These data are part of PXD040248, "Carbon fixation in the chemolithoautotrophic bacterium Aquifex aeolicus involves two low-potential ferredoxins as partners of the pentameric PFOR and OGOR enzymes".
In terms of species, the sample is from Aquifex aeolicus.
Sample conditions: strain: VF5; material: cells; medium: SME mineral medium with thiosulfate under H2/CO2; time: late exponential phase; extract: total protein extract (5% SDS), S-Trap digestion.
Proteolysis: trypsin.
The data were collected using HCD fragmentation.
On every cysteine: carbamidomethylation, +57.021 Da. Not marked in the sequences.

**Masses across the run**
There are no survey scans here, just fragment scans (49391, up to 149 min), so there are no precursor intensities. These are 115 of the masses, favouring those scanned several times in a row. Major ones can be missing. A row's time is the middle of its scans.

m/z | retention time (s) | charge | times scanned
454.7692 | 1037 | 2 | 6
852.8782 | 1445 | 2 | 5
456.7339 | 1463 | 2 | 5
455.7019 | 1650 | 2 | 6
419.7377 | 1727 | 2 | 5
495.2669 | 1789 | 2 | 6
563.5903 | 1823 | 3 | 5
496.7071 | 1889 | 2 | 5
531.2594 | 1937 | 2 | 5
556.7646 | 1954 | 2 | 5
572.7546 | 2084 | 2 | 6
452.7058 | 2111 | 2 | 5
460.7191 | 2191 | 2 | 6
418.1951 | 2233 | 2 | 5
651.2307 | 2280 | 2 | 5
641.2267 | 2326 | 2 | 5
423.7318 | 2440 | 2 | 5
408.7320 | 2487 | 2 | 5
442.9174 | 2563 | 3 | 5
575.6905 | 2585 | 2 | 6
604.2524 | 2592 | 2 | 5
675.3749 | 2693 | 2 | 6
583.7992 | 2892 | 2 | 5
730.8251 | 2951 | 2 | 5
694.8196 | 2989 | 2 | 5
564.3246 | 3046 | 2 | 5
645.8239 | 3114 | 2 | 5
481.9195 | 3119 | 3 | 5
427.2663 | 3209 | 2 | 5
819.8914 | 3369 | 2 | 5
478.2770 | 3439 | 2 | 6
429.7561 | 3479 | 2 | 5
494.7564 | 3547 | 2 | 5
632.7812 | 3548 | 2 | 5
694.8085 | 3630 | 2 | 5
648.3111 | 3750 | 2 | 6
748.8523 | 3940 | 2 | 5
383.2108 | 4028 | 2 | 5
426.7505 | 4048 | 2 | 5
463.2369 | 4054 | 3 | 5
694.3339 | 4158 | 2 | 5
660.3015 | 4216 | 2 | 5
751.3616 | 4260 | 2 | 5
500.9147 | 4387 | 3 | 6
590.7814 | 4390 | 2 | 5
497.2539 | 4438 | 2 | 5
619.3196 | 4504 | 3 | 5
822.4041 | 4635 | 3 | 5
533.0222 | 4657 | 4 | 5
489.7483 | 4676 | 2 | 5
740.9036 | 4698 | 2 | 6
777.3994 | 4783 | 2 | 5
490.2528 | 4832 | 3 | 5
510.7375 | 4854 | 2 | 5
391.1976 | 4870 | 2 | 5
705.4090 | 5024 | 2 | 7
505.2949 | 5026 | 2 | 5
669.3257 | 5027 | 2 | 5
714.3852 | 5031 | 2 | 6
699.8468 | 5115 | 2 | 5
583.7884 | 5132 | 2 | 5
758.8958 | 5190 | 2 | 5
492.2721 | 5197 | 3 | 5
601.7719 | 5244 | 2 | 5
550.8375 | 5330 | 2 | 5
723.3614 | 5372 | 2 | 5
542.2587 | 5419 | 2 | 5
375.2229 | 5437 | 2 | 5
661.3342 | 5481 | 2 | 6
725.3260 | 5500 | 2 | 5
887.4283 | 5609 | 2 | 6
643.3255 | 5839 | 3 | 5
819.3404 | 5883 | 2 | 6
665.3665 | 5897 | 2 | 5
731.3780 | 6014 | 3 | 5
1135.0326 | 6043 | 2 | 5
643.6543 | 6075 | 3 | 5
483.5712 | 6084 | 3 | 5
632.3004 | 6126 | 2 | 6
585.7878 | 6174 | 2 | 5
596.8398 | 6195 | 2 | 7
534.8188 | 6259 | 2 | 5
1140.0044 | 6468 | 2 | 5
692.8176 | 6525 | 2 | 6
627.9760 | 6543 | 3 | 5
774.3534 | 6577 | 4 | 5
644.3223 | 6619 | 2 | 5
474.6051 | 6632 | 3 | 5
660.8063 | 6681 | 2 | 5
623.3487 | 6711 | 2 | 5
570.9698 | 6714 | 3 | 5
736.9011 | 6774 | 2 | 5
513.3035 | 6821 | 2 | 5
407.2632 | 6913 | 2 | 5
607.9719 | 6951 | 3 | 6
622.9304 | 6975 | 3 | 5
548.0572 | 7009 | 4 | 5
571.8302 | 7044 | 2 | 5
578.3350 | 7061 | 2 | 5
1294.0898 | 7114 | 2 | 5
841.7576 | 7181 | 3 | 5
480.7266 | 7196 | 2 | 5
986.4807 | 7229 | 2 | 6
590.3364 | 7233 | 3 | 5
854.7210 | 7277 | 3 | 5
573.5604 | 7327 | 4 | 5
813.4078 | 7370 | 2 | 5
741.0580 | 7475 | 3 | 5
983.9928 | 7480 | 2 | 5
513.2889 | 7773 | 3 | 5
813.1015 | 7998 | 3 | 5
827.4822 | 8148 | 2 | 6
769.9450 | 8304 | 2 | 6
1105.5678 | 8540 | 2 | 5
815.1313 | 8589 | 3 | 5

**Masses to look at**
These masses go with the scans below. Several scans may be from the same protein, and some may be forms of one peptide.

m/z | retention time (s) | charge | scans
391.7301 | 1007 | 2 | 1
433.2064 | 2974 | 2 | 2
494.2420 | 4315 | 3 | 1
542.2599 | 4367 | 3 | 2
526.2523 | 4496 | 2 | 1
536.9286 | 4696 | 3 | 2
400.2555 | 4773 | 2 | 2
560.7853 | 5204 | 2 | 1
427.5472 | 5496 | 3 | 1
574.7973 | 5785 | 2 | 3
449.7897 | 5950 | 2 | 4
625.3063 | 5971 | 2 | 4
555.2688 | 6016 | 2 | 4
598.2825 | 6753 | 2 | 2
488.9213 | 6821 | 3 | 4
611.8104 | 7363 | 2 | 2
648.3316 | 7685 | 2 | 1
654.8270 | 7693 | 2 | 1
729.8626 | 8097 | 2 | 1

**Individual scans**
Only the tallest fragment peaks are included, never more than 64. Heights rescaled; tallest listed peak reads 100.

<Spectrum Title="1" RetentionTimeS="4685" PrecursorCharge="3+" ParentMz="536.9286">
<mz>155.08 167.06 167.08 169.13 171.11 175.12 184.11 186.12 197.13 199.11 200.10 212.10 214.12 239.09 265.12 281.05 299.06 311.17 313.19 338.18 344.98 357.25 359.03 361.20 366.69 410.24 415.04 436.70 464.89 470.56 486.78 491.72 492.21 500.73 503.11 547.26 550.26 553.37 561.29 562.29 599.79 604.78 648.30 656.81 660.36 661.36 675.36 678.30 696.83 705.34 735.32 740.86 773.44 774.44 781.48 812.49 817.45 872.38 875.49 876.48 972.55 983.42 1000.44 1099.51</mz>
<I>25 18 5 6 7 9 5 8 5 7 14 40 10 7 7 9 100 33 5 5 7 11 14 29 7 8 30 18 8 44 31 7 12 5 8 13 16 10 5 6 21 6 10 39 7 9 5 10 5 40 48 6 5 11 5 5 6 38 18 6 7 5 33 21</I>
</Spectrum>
Call: GAAPNVVQHGMGEWR
P(correct): 99%
Other contenders: none in contention
Ion assignments: 175.12: y1 | 184.11: int. PN-CO | 186.12: int. NV-CO | 200.10: b3 | 212.10: int. PN | 214.12: int. NV | 311.17: int. PNV | 313.19: int. NVV | 361.20: y2 | 410.24: int. PNVV | 436.70: y7 2+ | 470.56: y12 3+ | 491.72: y8-H2O 2+ | 492.21: y8-NH3 2+ | 500.73: y8 2+ | 547.26: y4 | 550.26: y9 2+ | 599.79: y10 2+ | 648.30: y11-NH3 2+ | 656.81: y11 2+ | 675.36: int. PNVVQH | 678.30: y5 | 696.83: y12-NH3 2+ | 705.34: y12 2+ | 735.32: y6 | 740.86: y13 2+ | 872.38: y7 | 983.42: y8-NH3 | 1000.44: y8 | 1099.51: y9

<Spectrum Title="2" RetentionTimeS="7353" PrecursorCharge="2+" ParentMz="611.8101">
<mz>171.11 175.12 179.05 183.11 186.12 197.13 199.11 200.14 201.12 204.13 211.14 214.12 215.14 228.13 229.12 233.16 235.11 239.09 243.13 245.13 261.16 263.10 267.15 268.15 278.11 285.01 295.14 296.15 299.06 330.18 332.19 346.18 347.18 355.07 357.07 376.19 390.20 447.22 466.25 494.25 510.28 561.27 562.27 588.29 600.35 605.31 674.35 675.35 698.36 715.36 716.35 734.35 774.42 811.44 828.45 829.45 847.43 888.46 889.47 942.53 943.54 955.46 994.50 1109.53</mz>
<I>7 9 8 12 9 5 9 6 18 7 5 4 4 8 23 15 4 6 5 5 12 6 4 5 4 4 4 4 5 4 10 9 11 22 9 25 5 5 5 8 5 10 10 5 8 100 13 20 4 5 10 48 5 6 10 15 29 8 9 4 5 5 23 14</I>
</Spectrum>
Call: LDFLEPMTTR
P(correct): 99%
Other contenders: none in contention
Ion assignments: 175.12: y1 | 201.12: a2 | 215.14: int. LE-CO | 229.12: b2 | 233.16: int. FL-CO | 235.11: int. DF-CO | 243.13: int. LE | 261.16: int. FL | 263.10: int. DF | 376.19: b3 | 390.20: int. FLE | 605.31: y5 | 715.36: b6 | 734.35: y6 | 847.43: y7 | 994.50: y8 | 1109.53: y9

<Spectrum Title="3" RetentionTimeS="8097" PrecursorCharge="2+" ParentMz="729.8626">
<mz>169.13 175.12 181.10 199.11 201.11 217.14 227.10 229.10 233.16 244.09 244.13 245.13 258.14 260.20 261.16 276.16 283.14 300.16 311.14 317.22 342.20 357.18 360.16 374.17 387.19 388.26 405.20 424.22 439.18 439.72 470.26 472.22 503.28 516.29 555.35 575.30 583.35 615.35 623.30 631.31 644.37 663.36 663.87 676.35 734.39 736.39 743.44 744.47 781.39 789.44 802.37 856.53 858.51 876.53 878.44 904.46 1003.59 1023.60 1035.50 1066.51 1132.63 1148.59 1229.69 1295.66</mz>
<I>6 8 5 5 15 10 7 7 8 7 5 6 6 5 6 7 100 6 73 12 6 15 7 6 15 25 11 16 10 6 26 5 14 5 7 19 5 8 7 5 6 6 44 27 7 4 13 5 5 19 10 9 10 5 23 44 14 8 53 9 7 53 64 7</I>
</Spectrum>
Call: YFLMDITGIEEK
P(correct): 99%
Other contenders: none in contention
Ion assignments: 217.14: int. LM-CO | 233.16: int. FL-CO | 245.13: int. LM | 258.14: y2-H2O | 261.16: int. FL | 276.16: y2 | 283.14: a2 | 300.16: int. GIE | 311.14: b2 | 360.16: int. LMD | 387.19: y3-H2O | 405.20: y3 | 424.22: b3 | 575.30: y5 | 676.35: y6 | 789.44: y7 | 904.46: y8 | 1035.50: y9 | 1148.59: y10 | 1295.66: y11

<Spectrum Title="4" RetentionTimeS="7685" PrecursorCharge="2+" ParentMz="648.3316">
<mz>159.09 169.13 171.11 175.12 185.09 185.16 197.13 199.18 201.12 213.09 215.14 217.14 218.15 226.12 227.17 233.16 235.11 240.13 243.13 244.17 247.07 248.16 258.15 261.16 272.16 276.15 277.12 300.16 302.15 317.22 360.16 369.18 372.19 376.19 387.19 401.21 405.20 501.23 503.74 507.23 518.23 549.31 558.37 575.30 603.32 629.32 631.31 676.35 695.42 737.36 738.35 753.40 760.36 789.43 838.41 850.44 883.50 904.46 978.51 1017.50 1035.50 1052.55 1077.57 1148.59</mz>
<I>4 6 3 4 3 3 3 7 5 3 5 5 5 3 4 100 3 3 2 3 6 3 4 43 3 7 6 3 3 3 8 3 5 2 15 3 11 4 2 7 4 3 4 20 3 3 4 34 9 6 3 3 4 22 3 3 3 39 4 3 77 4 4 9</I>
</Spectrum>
Relative to scan 3, this peptide measures about 163.06 Da lighter. Recurring here: scan 3's y2, y3, y5, y6, y7, y8, y9 and y10. Shifted by that mass: scan 3's b3 to 261.16 (b2 here).
Call: FLMDITGIEEK
P(correct): 99%
Other contenders: none in contention
Ion assignments: 171.11: int. GI | 197.13: int. IT-H2O | 215.14: int. IT | 233.16: a2 | 243.13: int. IE | 247.07: int. MD | 258.15: y2-H2O | 261.16: b2 | 272.16: int. ITG | 276.15: y2 | 300.16: int. GIE | 360.16: int. LMD | 387.19: y3-H2O | 401.21: int. TGIE | 405.20: y3 | 507.23: b4 | 575.30: y5 | 676.35: y6 | 789.43: y7 | 904.46: y8 | 1035.50: y9 | 1148.59: y10

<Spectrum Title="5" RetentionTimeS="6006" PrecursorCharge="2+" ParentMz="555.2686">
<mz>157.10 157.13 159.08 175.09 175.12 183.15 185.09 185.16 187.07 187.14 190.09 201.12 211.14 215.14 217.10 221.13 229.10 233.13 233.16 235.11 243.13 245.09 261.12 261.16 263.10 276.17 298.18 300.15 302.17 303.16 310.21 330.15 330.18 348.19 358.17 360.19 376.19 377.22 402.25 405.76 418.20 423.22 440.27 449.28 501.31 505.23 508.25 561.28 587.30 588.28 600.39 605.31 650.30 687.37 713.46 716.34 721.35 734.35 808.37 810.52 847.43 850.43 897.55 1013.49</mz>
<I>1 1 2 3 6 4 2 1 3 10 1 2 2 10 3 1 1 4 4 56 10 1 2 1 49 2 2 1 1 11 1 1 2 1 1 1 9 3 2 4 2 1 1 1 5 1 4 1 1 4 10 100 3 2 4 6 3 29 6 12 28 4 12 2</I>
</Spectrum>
Relative to scan 2, the neutral mass is about 113.08 Da lighter. Recurring here: scan 2's y1, y5, y6 and y7. Moved by the same mass: that scan's b3 to 263.10 (b2 here).
Call: DFLEPMTTR
P(correct): 99%
Other contenders: none in contention
Ion assignments: 175.12: y1 | 215.14: int. LE-CO | 229.10: int. PM | 233.16: int. FL-CO | 235.11: a2 | 243.13: int. LE | 245.09: b2-H2O | 261.16: int. FL | 263.10: b2 | 276.17: y2 | 303.16: y5 2+ | 330.15: int. PMT | 348.19: a3 | 358.17: b3-H2O | 360.19: y3-NH3 | 376.19: b3 | 505.23: b4 | 508.25: y4 | 587.30: y5-H2O | 588.28: y5-NH3 | 605.31: y5 | 716.34: y6-H2O | 734.35: y6 | 847.43: y7

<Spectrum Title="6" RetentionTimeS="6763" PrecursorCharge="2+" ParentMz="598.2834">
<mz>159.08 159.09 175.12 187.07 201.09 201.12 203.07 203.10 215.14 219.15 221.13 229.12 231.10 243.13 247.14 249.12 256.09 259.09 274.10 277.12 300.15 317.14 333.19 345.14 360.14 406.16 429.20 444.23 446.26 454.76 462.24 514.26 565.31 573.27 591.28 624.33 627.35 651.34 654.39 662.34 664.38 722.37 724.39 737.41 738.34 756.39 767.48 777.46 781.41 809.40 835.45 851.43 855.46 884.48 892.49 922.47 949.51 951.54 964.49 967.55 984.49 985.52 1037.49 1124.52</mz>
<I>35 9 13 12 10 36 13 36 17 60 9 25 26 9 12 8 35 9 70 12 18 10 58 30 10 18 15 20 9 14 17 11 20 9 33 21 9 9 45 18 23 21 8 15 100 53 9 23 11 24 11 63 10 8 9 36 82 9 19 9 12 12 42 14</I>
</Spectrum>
Call: ASDALFEEWK
P(correct): 99%
Other contenders: none in contention
Ion assignments: 159.08: b2 | 159.09: imm(W) | 256.09: b3-H2O | 274.10: b3 | 300.15: int. DAL | 317.14: a4 | 333.19: y2 | 345.14: b4 | 406.16: int. FEE | 444.23: y3-H2O | 462.24: y3 | 573.27: y4-H2O | 591.28: y4 | 738.34: y5 | 851.43: y6 | 922.47: y7 | 1037.49: y8 | 1124.52: y9

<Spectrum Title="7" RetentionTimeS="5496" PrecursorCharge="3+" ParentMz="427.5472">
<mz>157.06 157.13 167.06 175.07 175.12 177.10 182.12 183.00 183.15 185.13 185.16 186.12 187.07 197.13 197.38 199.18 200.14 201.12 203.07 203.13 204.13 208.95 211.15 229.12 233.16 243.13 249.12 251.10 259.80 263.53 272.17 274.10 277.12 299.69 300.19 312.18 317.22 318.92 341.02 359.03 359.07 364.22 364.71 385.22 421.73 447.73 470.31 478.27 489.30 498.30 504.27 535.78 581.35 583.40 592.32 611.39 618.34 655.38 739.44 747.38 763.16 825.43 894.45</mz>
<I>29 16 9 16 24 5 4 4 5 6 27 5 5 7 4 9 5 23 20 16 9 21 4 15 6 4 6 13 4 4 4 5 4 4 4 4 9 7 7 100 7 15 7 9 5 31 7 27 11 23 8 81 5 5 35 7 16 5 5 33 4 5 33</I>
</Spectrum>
Call: SDALFEEWKR
P(correct): 99%
Other contenders: none in contention
Ion assignments: 175.07: a2 | 175.12: y1 | 203.07: b2 | 274.10: b3 | 447.73: y6 2+ | 489.30: y3 | 504.27: y7 2+ | 618.34: y4 | 747.38: y5 | 894.45: y6

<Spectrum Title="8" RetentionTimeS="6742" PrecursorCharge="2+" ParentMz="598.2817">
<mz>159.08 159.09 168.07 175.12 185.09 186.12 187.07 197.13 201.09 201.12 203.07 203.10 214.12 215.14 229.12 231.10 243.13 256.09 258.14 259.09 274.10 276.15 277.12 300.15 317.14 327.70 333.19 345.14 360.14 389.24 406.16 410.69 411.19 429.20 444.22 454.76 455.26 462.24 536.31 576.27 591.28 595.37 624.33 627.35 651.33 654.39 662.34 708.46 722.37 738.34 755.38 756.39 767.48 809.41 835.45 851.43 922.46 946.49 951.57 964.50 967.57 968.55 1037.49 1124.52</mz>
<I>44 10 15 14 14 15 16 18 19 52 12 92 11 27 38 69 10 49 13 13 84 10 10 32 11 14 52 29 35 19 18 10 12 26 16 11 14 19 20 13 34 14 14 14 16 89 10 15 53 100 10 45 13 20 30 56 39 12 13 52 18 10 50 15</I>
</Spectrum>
Same precursor as scan 6 and at about the same time. The peaks in common include scan 6's y2, y3, y4, y5, y6, y7, y8 and y9.
Call: ASDALFEEWK
P(correct): 90%
Other contenders: none in contention
Ion assignments: 159.08: b2 | 159.09: imm(W) | 256.09: b3-H2O | 274.10: b3 | 300.15: int. DAL | 317.14: a4 | 333.19: y2 | 345.14: b4 | 406.16: int. FEE | 444.22: y3-H2O | 462.24: y3 | 591.28: y4 | 738.34: y5 | 851.43: y6 | 922.46: y7 | 1037.49: y8 | 1124.52: y9

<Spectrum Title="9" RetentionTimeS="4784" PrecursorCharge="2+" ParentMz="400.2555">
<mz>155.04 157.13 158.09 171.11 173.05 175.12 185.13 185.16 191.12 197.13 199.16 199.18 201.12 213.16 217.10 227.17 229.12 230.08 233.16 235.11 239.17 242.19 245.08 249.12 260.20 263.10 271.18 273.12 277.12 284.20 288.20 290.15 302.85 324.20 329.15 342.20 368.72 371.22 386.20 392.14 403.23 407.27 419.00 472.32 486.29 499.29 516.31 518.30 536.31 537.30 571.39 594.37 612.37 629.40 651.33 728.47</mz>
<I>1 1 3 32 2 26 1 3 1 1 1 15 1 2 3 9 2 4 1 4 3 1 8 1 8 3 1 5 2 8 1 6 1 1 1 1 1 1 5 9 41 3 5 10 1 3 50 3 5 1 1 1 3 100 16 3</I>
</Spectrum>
Call: AVLLLDR
P(correct): 99%
Other contenders: none in contention
Ion assignments: 158.09: y1-NH3 | 171.11: b2 | 175.12: y1 | 185.16: int. VL-CO | 199.18: int. LL-CO | 201.12: int. LD-CO | 213.16: int. VL | 227.17: int. LL | 229.12: int. LD | 273.12: y2-NH3 | 284.20: b3 | 290.15: y2 | 342.20: int. LLD | 386.20: y3-NH3 | 403.23: y3 | 499.29: y4-NH3 | 516.31: y4 | 612.37: y5-NH3 | 629.40: y5 | 728.47: y6

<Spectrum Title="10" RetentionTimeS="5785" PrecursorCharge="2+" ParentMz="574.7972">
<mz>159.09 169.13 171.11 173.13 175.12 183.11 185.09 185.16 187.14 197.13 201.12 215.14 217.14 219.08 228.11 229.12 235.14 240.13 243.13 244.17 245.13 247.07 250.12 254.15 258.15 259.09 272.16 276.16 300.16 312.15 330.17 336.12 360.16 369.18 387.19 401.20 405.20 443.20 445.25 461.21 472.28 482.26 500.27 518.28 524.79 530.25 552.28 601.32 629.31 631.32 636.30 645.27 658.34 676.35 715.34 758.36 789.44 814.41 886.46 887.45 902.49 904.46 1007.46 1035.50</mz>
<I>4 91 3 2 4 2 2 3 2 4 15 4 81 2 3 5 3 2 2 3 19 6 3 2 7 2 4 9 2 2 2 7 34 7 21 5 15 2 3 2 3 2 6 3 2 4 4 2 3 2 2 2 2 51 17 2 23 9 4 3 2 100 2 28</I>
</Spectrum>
Compared with scan 4, the neutral mass is about 147.07 Da lighter. Recurring here: that scan's y2, y3, y6, y7, y8 and y9. Shifted by that mass: scan 4's b4 to 360.16 (b3 here).
Call: LMDITGIEEK
P(correct): 99%
Other contenders: none in contention
Ion assignments: 171.11: int. GI | 187.14: int. IT-CO | 197.13: int. IT-H2O | 201.12: int. DI-CO | 215.14: int. IT | 217.14: a2 | 219.08: int. MD-CO | 229.12: int. DI | 243.13: int. IE | 245.13: b2 | 247.07: int. MD | 254.15: int. ITG-H2O | 258.15: y2-H2O | 259.09: int. EE | 272.16: int. ITG | 276.16: y2 | 300.16: int. GIE | 330.17: y6-NH3 2+ | 360.16: b3 | 387.19: y3-H2O | 401.20: int. TGIE | 405.20: y3 | 461.21: int. MDIT | 500.27: y4-H2O | 518.28: y4 | 631.32: b6 | 658.34: y6-H2O | 676.35: y6 | 789.44: y7 | 886.46: y8-H2O | 904.46: y8 | 1035.50: y9

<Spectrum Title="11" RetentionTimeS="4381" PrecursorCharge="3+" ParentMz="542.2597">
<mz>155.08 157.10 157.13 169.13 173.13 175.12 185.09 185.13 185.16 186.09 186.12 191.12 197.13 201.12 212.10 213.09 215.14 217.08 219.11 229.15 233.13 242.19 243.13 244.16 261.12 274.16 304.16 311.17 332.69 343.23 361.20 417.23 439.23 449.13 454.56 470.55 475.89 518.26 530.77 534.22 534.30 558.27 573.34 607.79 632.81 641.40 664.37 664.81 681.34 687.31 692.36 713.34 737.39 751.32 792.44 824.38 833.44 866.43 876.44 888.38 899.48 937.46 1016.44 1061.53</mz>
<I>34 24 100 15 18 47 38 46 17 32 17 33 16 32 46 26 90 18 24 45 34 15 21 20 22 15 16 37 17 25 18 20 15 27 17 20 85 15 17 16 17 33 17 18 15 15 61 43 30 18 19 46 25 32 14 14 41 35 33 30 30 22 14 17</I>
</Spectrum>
Against scan 1, this peptide measures about 15.99 Da heavier. Recurring here: that scan's y1 and y2. Shifted by that mass, divided by the ion's charge: that scan's y6 to 751.32, y7 to 888.38, y8 to 1016.44, y10 2+ to 607.79, y11 2+ to 664.81.
Call: GAAPNVVQHGM[Oxidation]GEWR
P(correct): 90%
Other contenders: none in contention
Ion assignments: 175.12: y1 | 361.20: y2 | 475.89: y12 3+ | 607.79: y10 2+ | 632.81: y11-CH4SO 2+ | 664.81: y11 2+ | 681.34: y12-CH4SO 2+ | 713.34: y12 2+ | 737.39: b8 | 751.32: y6 | 824.38: y7-CH4SO | 888.38: y7 | 1016.44: y8

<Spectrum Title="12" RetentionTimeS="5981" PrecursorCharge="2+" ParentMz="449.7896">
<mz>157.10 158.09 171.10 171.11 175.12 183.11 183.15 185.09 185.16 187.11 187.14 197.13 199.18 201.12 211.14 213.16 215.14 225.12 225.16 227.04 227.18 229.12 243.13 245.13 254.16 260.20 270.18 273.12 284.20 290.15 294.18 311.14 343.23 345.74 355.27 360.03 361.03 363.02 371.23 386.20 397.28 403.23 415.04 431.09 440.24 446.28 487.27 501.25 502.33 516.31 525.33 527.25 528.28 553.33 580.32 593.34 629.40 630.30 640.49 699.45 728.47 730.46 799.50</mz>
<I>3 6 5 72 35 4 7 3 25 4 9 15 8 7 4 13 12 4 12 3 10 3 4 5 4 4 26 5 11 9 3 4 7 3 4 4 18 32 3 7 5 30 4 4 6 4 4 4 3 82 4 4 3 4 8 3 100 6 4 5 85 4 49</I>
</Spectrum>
Compared with scan 9, this peptide measures about 99.07 Da heavier. Shared peaks include scan 9's y1, y2, y3, y4, y5 and y6. Moved by the same mass: that scan's b2 to 270.18 (b3 here).
Call: VAVLLLDR
P(correct): 99%
Other contenders: none in contention
Ion assignments: 158.09: y1-NH3 | 171.11: b2 | 175.12: y1 | 185.16: int. VL-CO | 199.18: int. LL-CO | 201.12: int. LD-CO | 213.16: int. VL | 227.18: int. LL | 229.12: int. LD | 270.18: b3 | 273.12: y2-NH3 | 284.20: int. AVL | 290.15: y2 | 386.20: y3-NH3 | 397.28: int. AVLL | 403.23: y3 | 516.31: y4 | 629.40: y5 | 728.47: y6 | 799.50: y7

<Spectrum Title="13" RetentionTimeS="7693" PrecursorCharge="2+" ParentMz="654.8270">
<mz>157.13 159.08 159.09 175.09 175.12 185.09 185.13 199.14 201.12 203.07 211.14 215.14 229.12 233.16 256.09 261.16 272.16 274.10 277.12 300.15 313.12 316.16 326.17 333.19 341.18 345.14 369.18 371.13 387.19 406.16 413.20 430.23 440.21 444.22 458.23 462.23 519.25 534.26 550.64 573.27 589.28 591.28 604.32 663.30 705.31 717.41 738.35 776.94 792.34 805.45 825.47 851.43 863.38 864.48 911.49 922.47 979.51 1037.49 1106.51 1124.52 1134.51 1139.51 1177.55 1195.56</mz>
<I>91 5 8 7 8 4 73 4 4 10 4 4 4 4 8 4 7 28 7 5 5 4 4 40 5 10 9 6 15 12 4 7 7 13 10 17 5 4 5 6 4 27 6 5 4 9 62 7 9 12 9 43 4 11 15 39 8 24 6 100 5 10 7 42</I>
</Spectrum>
Relative to scan 6, the neutral mass is about 113.09 Da heavier. Recurring here: scan 6's y2, y3, y4, y5, y6, y7, y8 and y9. Moved by the same mass: that scan's b2 to 272.16 (b3 here), b3 to 387.19 (b4 here), b4 to 458.23 (b5 here).
Call: LASDALFEEWK
P(correct): 99%
Other contenders: none in contention
Ion assignments: 157.13: a2 | 159.08: int. AS | 159.09: imm(W) | 185.13: b2 | 203.07: int. SD | 233.16: int. LF-CO | 256.09: int. ASD-H2O | 261.16: int. LF | 272.16: b3 | 274.10: int. ASD | 277.12: int. FE | 300.15: int. DAL | 316.16: y2-NH3 | 333.19: y2 | 345.14: int. ASDA | 369.18: b4-H2O | 387.19: b4 | 406.16: int. FEE | 430.23: a5 | 440.21: b5-H2O | 444.22: y3-H2O | 458.23: b5 | 462.23: y3 | 519.25: y8 2+ | 573.27: y4-H2O | 589.28: y10-H2O 2+ | 591.28: y4 | 738.35: y5 | 851.43: y6 | 922.47: y7 | 1037.49: y8 | 1106.51: y9-H2O | 1124.52: y9 | 1177.55: y10-H2O | 1195.56: y10

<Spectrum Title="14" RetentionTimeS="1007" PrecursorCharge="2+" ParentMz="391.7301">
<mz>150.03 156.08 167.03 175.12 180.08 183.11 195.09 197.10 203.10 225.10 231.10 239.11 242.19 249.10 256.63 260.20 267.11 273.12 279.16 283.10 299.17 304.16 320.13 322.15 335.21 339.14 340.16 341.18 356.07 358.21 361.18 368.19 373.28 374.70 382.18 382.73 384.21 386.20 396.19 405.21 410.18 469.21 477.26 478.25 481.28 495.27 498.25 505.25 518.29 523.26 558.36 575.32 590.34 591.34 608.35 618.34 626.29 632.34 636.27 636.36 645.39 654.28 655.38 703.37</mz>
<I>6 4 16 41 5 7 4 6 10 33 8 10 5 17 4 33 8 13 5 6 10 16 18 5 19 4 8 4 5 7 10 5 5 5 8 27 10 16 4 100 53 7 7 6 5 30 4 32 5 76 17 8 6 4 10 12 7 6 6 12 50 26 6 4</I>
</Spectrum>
Call: HSGGALLK
P(correct): 98%
Other contenders: none in contention
Ion assignments: 197.10: a2 | 225.10: b2 | 242.19: y2-H2O | 260.20: y2 | 273.12: int. SGGA | 299.17: int. GGAL | 339.14: b4 | 373.28: y3 | 382.18: a5 | 382.73: p-H2O 2+ | 410.18: b5 | 495.27: a6 | 505.25: b6-H2O | 523.26: b6 | 558.36: y6 | 618.34: b7-H2O | 645.39: y7

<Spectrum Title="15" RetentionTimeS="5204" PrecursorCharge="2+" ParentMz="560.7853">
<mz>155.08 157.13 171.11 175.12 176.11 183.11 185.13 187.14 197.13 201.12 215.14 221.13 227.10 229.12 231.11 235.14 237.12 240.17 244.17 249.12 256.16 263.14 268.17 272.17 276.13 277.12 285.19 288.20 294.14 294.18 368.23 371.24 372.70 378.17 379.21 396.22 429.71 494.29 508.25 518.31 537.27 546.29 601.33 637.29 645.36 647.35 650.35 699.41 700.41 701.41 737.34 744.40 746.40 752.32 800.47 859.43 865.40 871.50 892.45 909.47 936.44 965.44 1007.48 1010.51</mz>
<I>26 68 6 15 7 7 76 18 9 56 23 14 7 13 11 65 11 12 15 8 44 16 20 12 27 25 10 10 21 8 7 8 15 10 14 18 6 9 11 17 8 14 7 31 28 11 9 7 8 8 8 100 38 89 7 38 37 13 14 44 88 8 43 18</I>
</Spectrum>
Call: IAAIDEEFGR
P(correct): 99%
Other contenders: none in contention
Ion assignments: 157.13: a2 | 175.12: y1 | 185.13: b2 | 256.16: b3 | 379.21: y3 | 508.25: y4 | 637.29: y5 | 752.32: y6 | 865.40: y7 | 936.44: y8 | 1007.48: y9

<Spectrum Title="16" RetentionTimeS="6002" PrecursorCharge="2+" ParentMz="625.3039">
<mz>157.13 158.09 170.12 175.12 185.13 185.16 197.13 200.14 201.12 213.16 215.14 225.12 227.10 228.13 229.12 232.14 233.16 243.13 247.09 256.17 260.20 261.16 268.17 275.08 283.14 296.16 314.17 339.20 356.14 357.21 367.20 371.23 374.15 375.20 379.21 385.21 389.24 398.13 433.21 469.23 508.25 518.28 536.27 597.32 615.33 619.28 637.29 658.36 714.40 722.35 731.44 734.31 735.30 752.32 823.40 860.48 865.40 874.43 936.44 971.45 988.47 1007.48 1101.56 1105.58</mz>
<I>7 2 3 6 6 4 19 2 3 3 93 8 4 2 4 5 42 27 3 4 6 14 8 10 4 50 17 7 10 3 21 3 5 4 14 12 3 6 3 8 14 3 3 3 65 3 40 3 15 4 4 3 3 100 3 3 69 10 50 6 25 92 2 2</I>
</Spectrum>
Against scan 15, the neutral mass is about 129.04 Da heavier. The peaks in common include scan 15's y1, y3, y4, y5, y6, y7, y8 and y9. Moved by the same mass: scan 15's b2 to 314.17 (b3 here), b3 to 385.21 (b4 here).
Call: EIAAIDEEFGR
P(correct): 99%
Other contenders: none in contention
Ion assignments: 157.13: int. IA-CO | 158.09: y1-NH3 | 175.12: y1 | 185.13: int. IA | 201.12: int. ID-CO | 215.14: a2 | 225.12: b2-H2O | 229.12: int. ID | 232.14: y2 | 243.13: b2 | 256.17: int. IAA | 296.16: b3-H2O | 314.17: b3 | 357.21: a4 | 367.20: b4-H2O | 379.21: y3 | 385.21: b4 | 433.21: y7 2+ | 508.25: y4 | 619.28: y5-H2O | 637.29: y5 | 734.31: y6-H2O | 735.30: y6-NH3 | 752.32: y6 | 865.40: y7 | 936.44: y8 | 1007.48: y9
Probable co-eluting peptide: FLNCVPEELK [z=2] - 260.20: y2 | 261.16: b2 | 375.20: b3 | 389.24: y3 | 518.28: y4 | 615.33: y5 | 714.40: y6 | 874.43: y7 | 988.47: y8 | 1101.56: y9

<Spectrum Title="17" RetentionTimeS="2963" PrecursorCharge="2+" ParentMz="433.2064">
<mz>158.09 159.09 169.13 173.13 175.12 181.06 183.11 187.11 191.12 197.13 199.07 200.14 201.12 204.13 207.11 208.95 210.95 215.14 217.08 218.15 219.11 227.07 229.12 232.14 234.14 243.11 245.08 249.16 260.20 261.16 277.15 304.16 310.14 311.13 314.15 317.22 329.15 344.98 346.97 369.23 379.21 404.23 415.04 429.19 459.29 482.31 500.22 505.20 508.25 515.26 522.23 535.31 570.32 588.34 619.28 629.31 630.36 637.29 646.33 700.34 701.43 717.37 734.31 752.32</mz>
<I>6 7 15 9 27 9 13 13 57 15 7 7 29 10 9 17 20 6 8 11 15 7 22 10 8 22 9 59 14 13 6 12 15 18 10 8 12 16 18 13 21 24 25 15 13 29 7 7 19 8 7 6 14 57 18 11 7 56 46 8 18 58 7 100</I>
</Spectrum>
Against scan 15, this peptide measures about 255.16 Da lighter. Recurring here: that scan's y1, y3, y4, y5 and y6.
Call: IDEEFGR
P(correct): 99%
Other contenders: none in contention
Ion assignments: 158.09: y1-NH3 | 175.12: y1 | 201.12: a2 | 229.12: b2 | 232.14: y2 | 310.14: y5-H2O 2+ | 379.21: y3 | 508.25: y4 | 619.28: y5-H2O | 637.29: y5 | 734.31: y6-H2O | 752.32: y6

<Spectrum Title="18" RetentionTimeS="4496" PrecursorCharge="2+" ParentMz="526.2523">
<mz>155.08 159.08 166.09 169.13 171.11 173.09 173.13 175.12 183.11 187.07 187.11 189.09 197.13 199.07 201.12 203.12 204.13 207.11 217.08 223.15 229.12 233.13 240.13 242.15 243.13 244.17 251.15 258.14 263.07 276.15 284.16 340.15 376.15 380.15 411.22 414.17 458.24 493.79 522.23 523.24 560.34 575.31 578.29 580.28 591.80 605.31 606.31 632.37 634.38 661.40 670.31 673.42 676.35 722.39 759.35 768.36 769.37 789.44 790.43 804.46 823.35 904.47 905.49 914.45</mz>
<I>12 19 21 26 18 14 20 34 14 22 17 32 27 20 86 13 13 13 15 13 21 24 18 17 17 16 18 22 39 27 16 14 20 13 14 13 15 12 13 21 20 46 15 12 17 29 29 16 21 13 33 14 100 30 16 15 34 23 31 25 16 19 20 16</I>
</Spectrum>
Compared with scan 10, the neutral mass is about 97.09 Da lighter. Recurring here: that scan's y2, y6, y7 and y8. Shifted by that mass: that scan's b3 to 263.07 (b2 here).
Call: M[Oxidation]DITGIEEK
P(correct): 99%
Other contenders: none in contention
Ion assignments: 199.07: b2-CH4SO | 258.14: y2-H2O | 263.07: b2 | 276.15: y2 | 376.15: b3 | 575.31: y5 | 676.35: y6 | 789.44: y7 | 904.47: y8

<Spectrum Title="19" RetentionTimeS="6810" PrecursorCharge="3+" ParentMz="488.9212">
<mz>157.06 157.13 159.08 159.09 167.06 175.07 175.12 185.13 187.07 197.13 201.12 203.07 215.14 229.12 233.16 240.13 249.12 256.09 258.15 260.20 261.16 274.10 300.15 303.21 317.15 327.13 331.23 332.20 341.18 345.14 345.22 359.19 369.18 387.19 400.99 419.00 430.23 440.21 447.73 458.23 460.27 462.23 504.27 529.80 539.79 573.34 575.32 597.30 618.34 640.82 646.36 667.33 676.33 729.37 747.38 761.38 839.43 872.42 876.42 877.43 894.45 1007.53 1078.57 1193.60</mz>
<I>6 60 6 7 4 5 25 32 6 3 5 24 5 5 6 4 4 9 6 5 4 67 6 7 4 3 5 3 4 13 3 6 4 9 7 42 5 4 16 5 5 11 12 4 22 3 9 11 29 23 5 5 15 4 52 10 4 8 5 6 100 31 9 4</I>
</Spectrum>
Compared with scan 13, this peptide measures about 156.10 Da heavier. Shared peaks include scan 13's b2, b4 and b5. Moved by the same mass: scan 13's y3 to 618.34 (y4 here), y4 to 747.38 (y5 here), y5 to 894.45 (y6 here), y6 to 1007.53 (y7 here), y7 to 1078.57 (y8 here).
Call: LASDALFEEWKR
P(correct): 99%
Other contenders: none in contention
Ion assignments: 157.13: a2 | 159.08: int. AS | 159.09: imm(W) | 175.07: int. SD-CO | 175.12: y1 | 185.13: b2 | 187.07: int. DA | 203.07: int. SD | 233.16: int. LF-CO | 256.09: int. ASD-H2O | 261.16: int. LF | 274.10: int. ASD | 300.15: int. DAL | 303.21: y2 | 332.20: int. ALF | 345.14: int. ASDA | 359.19: a4 | 369.18: b4-H2O | 387.19: b4 | 430.23: a5 | 440.21: b5-H2O | 447.73: y6 2+ | 458.23: b5 | 504.27: y7 2+ | 539.79: y8 2+ | 597.30: y9 2+ | 618.34: y4 | 640.82: y10 2+ | 667.33: y11-H2O 2+ | 676.33: y11 2+ | 729.37: y5-H2O | 747.38: y5 | 876.42: y6-H2O | 877.43: y6-NH3 | 894.45: y6 | 1007.53: y7 | 1078.57: y8 | 1193.60: y9

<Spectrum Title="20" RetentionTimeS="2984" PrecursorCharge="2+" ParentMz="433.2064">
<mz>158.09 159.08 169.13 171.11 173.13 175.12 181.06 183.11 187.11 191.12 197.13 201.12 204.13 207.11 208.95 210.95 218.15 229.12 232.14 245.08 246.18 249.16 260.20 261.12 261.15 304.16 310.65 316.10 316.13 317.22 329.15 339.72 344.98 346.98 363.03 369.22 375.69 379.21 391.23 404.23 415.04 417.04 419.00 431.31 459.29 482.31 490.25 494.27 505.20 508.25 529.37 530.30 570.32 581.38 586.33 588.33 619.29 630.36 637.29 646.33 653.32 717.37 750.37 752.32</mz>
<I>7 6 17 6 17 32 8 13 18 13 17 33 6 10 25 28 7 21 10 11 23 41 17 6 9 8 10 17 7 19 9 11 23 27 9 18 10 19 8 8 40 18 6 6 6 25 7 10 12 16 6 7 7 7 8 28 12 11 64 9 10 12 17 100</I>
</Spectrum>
The same precursor as scan 17 and at about the same time. Shared peaks include that scan's b2, y1, y2, y3, y4, y5 and y6.
Call: IDEEFGR
P(correct): 99%
Other contenders: none in contention
Ion assignments: 158.09: y1-NH3 | 175.12: y1 | 201.12: a2 | 229.12: b2 | 232.14: y2 | 379.21: y3 | 490.25: y4-H2O | 508.25: y4 | 619.29: y5-H2O | 637.29: y5 | 752.32: y6

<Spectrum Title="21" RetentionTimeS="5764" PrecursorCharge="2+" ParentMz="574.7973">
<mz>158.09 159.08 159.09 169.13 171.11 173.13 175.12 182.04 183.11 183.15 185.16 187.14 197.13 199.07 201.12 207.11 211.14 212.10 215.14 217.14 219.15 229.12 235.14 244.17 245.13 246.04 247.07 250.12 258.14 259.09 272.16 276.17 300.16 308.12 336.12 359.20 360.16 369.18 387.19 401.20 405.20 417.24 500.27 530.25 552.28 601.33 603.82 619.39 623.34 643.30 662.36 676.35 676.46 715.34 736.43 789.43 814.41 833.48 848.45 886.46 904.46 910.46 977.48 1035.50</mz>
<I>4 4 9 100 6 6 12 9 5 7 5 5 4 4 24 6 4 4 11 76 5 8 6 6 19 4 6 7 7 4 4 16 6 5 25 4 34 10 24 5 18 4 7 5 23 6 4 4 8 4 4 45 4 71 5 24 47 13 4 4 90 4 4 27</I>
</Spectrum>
Same precursor as scan 10 and at about the same time. Recurring here: scan 10's b2, b3, y3, y6, y7, y8 and y9.
Call: LMDITGIEEK
P(correct): 99%
Other contenders: none in contention
Ion assignments: 217.14: a2 | 245.13: b2 | 258.14: y2-H2O | 272.16: int. ITG | 300.16: int. GIE | 360.16: b3 | 387.19: y3-H2O | 401.20: int. TGIE | 405.20: y3 | 500.27: y4-H2O | 676.35: y6 | 789.43: y7 | 886.46: y8-H2O | 904.46: y8 | 1035.50: y9

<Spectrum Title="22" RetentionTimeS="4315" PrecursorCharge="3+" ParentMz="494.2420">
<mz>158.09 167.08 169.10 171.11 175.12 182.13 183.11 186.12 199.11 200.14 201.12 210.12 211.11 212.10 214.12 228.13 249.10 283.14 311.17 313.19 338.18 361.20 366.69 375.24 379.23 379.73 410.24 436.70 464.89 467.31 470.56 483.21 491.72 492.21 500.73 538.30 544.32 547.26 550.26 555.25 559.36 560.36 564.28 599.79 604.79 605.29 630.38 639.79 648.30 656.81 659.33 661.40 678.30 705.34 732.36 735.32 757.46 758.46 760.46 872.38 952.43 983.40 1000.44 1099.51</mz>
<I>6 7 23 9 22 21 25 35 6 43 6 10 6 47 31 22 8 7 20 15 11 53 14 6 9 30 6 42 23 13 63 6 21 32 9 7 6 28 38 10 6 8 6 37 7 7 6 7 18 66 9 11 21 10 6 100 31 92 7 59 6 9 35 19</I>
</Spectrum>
Compared with scan 1, the neutral mass is about 128.06 Da lighter. Recurring here: scan 1's y8, y8 2+, y9, y9 2+, y10 2+, y11 2+, y12 2+ and y12 3+.
Call: APNVVQHGMGEWR
P(correct): 99%
Other contenders: none in contention
Ion assignments: 158.09: y1-NH3 | 169.10: b2 | 175.12: y1 | 186.12: int. NV-CO | 200.14: int. VQ-CO | 212.10: int. PN | 214.12: int. NV | 228.13: int. VQ | 283.14: b3 | 311.17: int. PNV | 313.19: int. NVV | 361.20: y2 | 410.24: int. PNVV | 436.70: y7 2+ | 470.56: y12 3+ | 491.72: y8-H2O 2+ | 492.21: y8-NH3 2+ | 500.73: y8 2+ | 538.30: int. PNVVQ | 547.26: y4 | 550.26: y9 2+ | 599.79: y10 2+ | 648.30: y11-NH3 2+ | 656.81: y11 2+ | 678.30: y5 | 705.34: y12 2+ | 735.32: y6 | 872.38: y7 | 1000.44: y8 | 1099.51: y9

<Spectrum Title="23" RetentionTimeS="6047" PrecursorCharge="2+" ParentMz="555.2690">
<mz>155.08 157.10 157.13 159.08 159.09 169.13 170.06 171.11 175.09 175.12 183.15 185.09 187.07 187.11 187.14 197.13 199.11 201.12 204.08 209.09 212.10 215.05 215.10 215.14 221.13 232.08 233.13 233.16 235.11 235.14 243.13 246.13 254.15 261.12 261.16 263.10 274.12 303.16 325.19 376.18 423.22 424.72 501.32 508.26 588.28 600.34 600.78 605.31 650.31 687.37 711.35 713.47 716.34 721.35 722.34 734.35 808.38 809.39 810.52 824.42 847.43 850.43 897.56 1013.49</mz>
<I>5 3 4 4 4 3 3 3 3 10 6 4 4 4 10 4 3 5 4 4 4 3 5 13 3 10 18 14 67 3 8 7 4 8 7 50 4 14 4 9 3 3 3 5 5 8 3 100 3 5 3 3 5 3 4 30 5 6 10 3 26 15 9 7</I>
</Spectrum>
Same precursor as scan 5. Shared peaks include that scan's b2, b3, y1, y4, y5, y5 2+, y6 and y7.
Call: DFLEPMTTR
P(correct): 99%
Other contenders: none in contention
Ion assignments: 175.12: y1 | 215.14: int. LE-CO | 233.16: int. FL-CO | 235.11: a2 | 243.13: int. LE | 261.16: int. FL | 263.10: b2 | 303.16: y5 2+ | 376.18: b3 | 508.26: y4 | 588.28: y5-NH3 | 605.31: y5 | 716.34: y6-H2O | 734.35: y6 | 847.43: y7

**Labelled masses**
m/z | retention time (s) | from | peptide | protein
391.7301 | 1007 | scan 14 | HSGGALLK | Uncharacterized protein (O66578)
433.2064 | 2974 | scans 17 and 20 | IDEEFGR | Uncharacterized protein (O66578)
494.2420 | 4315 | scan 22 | APNVVQHGMGEWR | Uncharacterized protein (O66578)
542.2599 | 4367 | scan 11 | GAAPNVVQHGM[Oxidation]GEWR | Uncharacterized protein (O66578)
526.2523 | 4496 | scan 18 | M[Oxidation]DITGIEEK | Uncharacterized protein (O66578)
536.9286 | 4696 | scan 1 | GAAPNVVQHGMGEWR | Uncharacterized protein (O66578)
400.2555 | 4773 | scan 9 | AVLLLDR | Uncharacterized protein (O66578)
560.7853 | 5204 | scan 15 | IAAIDEEFGR | Uncharacterized protein (O66578)
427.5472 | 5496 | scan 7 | SDALFEEWKR | Uncharacterized protein (O66578)
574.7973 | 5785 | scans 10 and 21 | LMDITGIEEK | Uncharacterized protein (O66578)
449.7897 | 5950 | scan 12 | VAVLLLDR | Uncharacterized protein (O66578)
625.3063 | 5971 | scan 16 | EIAAIDEEFGR | Uncharacterized protein (O66578)
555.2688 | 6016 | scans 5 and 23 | DFLEPMTTR | Uncharacterized protein (O66578)
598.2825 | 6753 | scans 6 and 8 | ASDALFEEWK | Uncharacterized protein (O66578)
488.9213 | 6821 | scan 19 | LASDALFEEWKR | Uncharacterized protein (O66578)
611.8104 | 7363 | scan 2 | LDFLEPMTTR | Uncharacterized protein (O66578)
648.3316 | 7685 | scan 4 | FLMDITGIEEK | Uncharacterized protein (O66578)
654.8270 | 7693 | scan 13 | LASDALFEEWK | Uncharacterized protein (O66578)
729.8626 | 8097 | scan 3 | YFLMDITGIEEK | Uncharacterized protein (O66578)

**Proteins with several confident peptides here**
- Scans 1, 2, 3, 4, 5, 6, 7, 8, 9, 10, 11, 12, 13, 14, 15, 16, 17, 18, 19, 20, 21, 22 and 23: 18 peptides of Uncharacterized protein (aq_199, O66578). These scans cover residues 123-141, 146-167, 172-179, 193-207 and 222-233 of its 407 residues.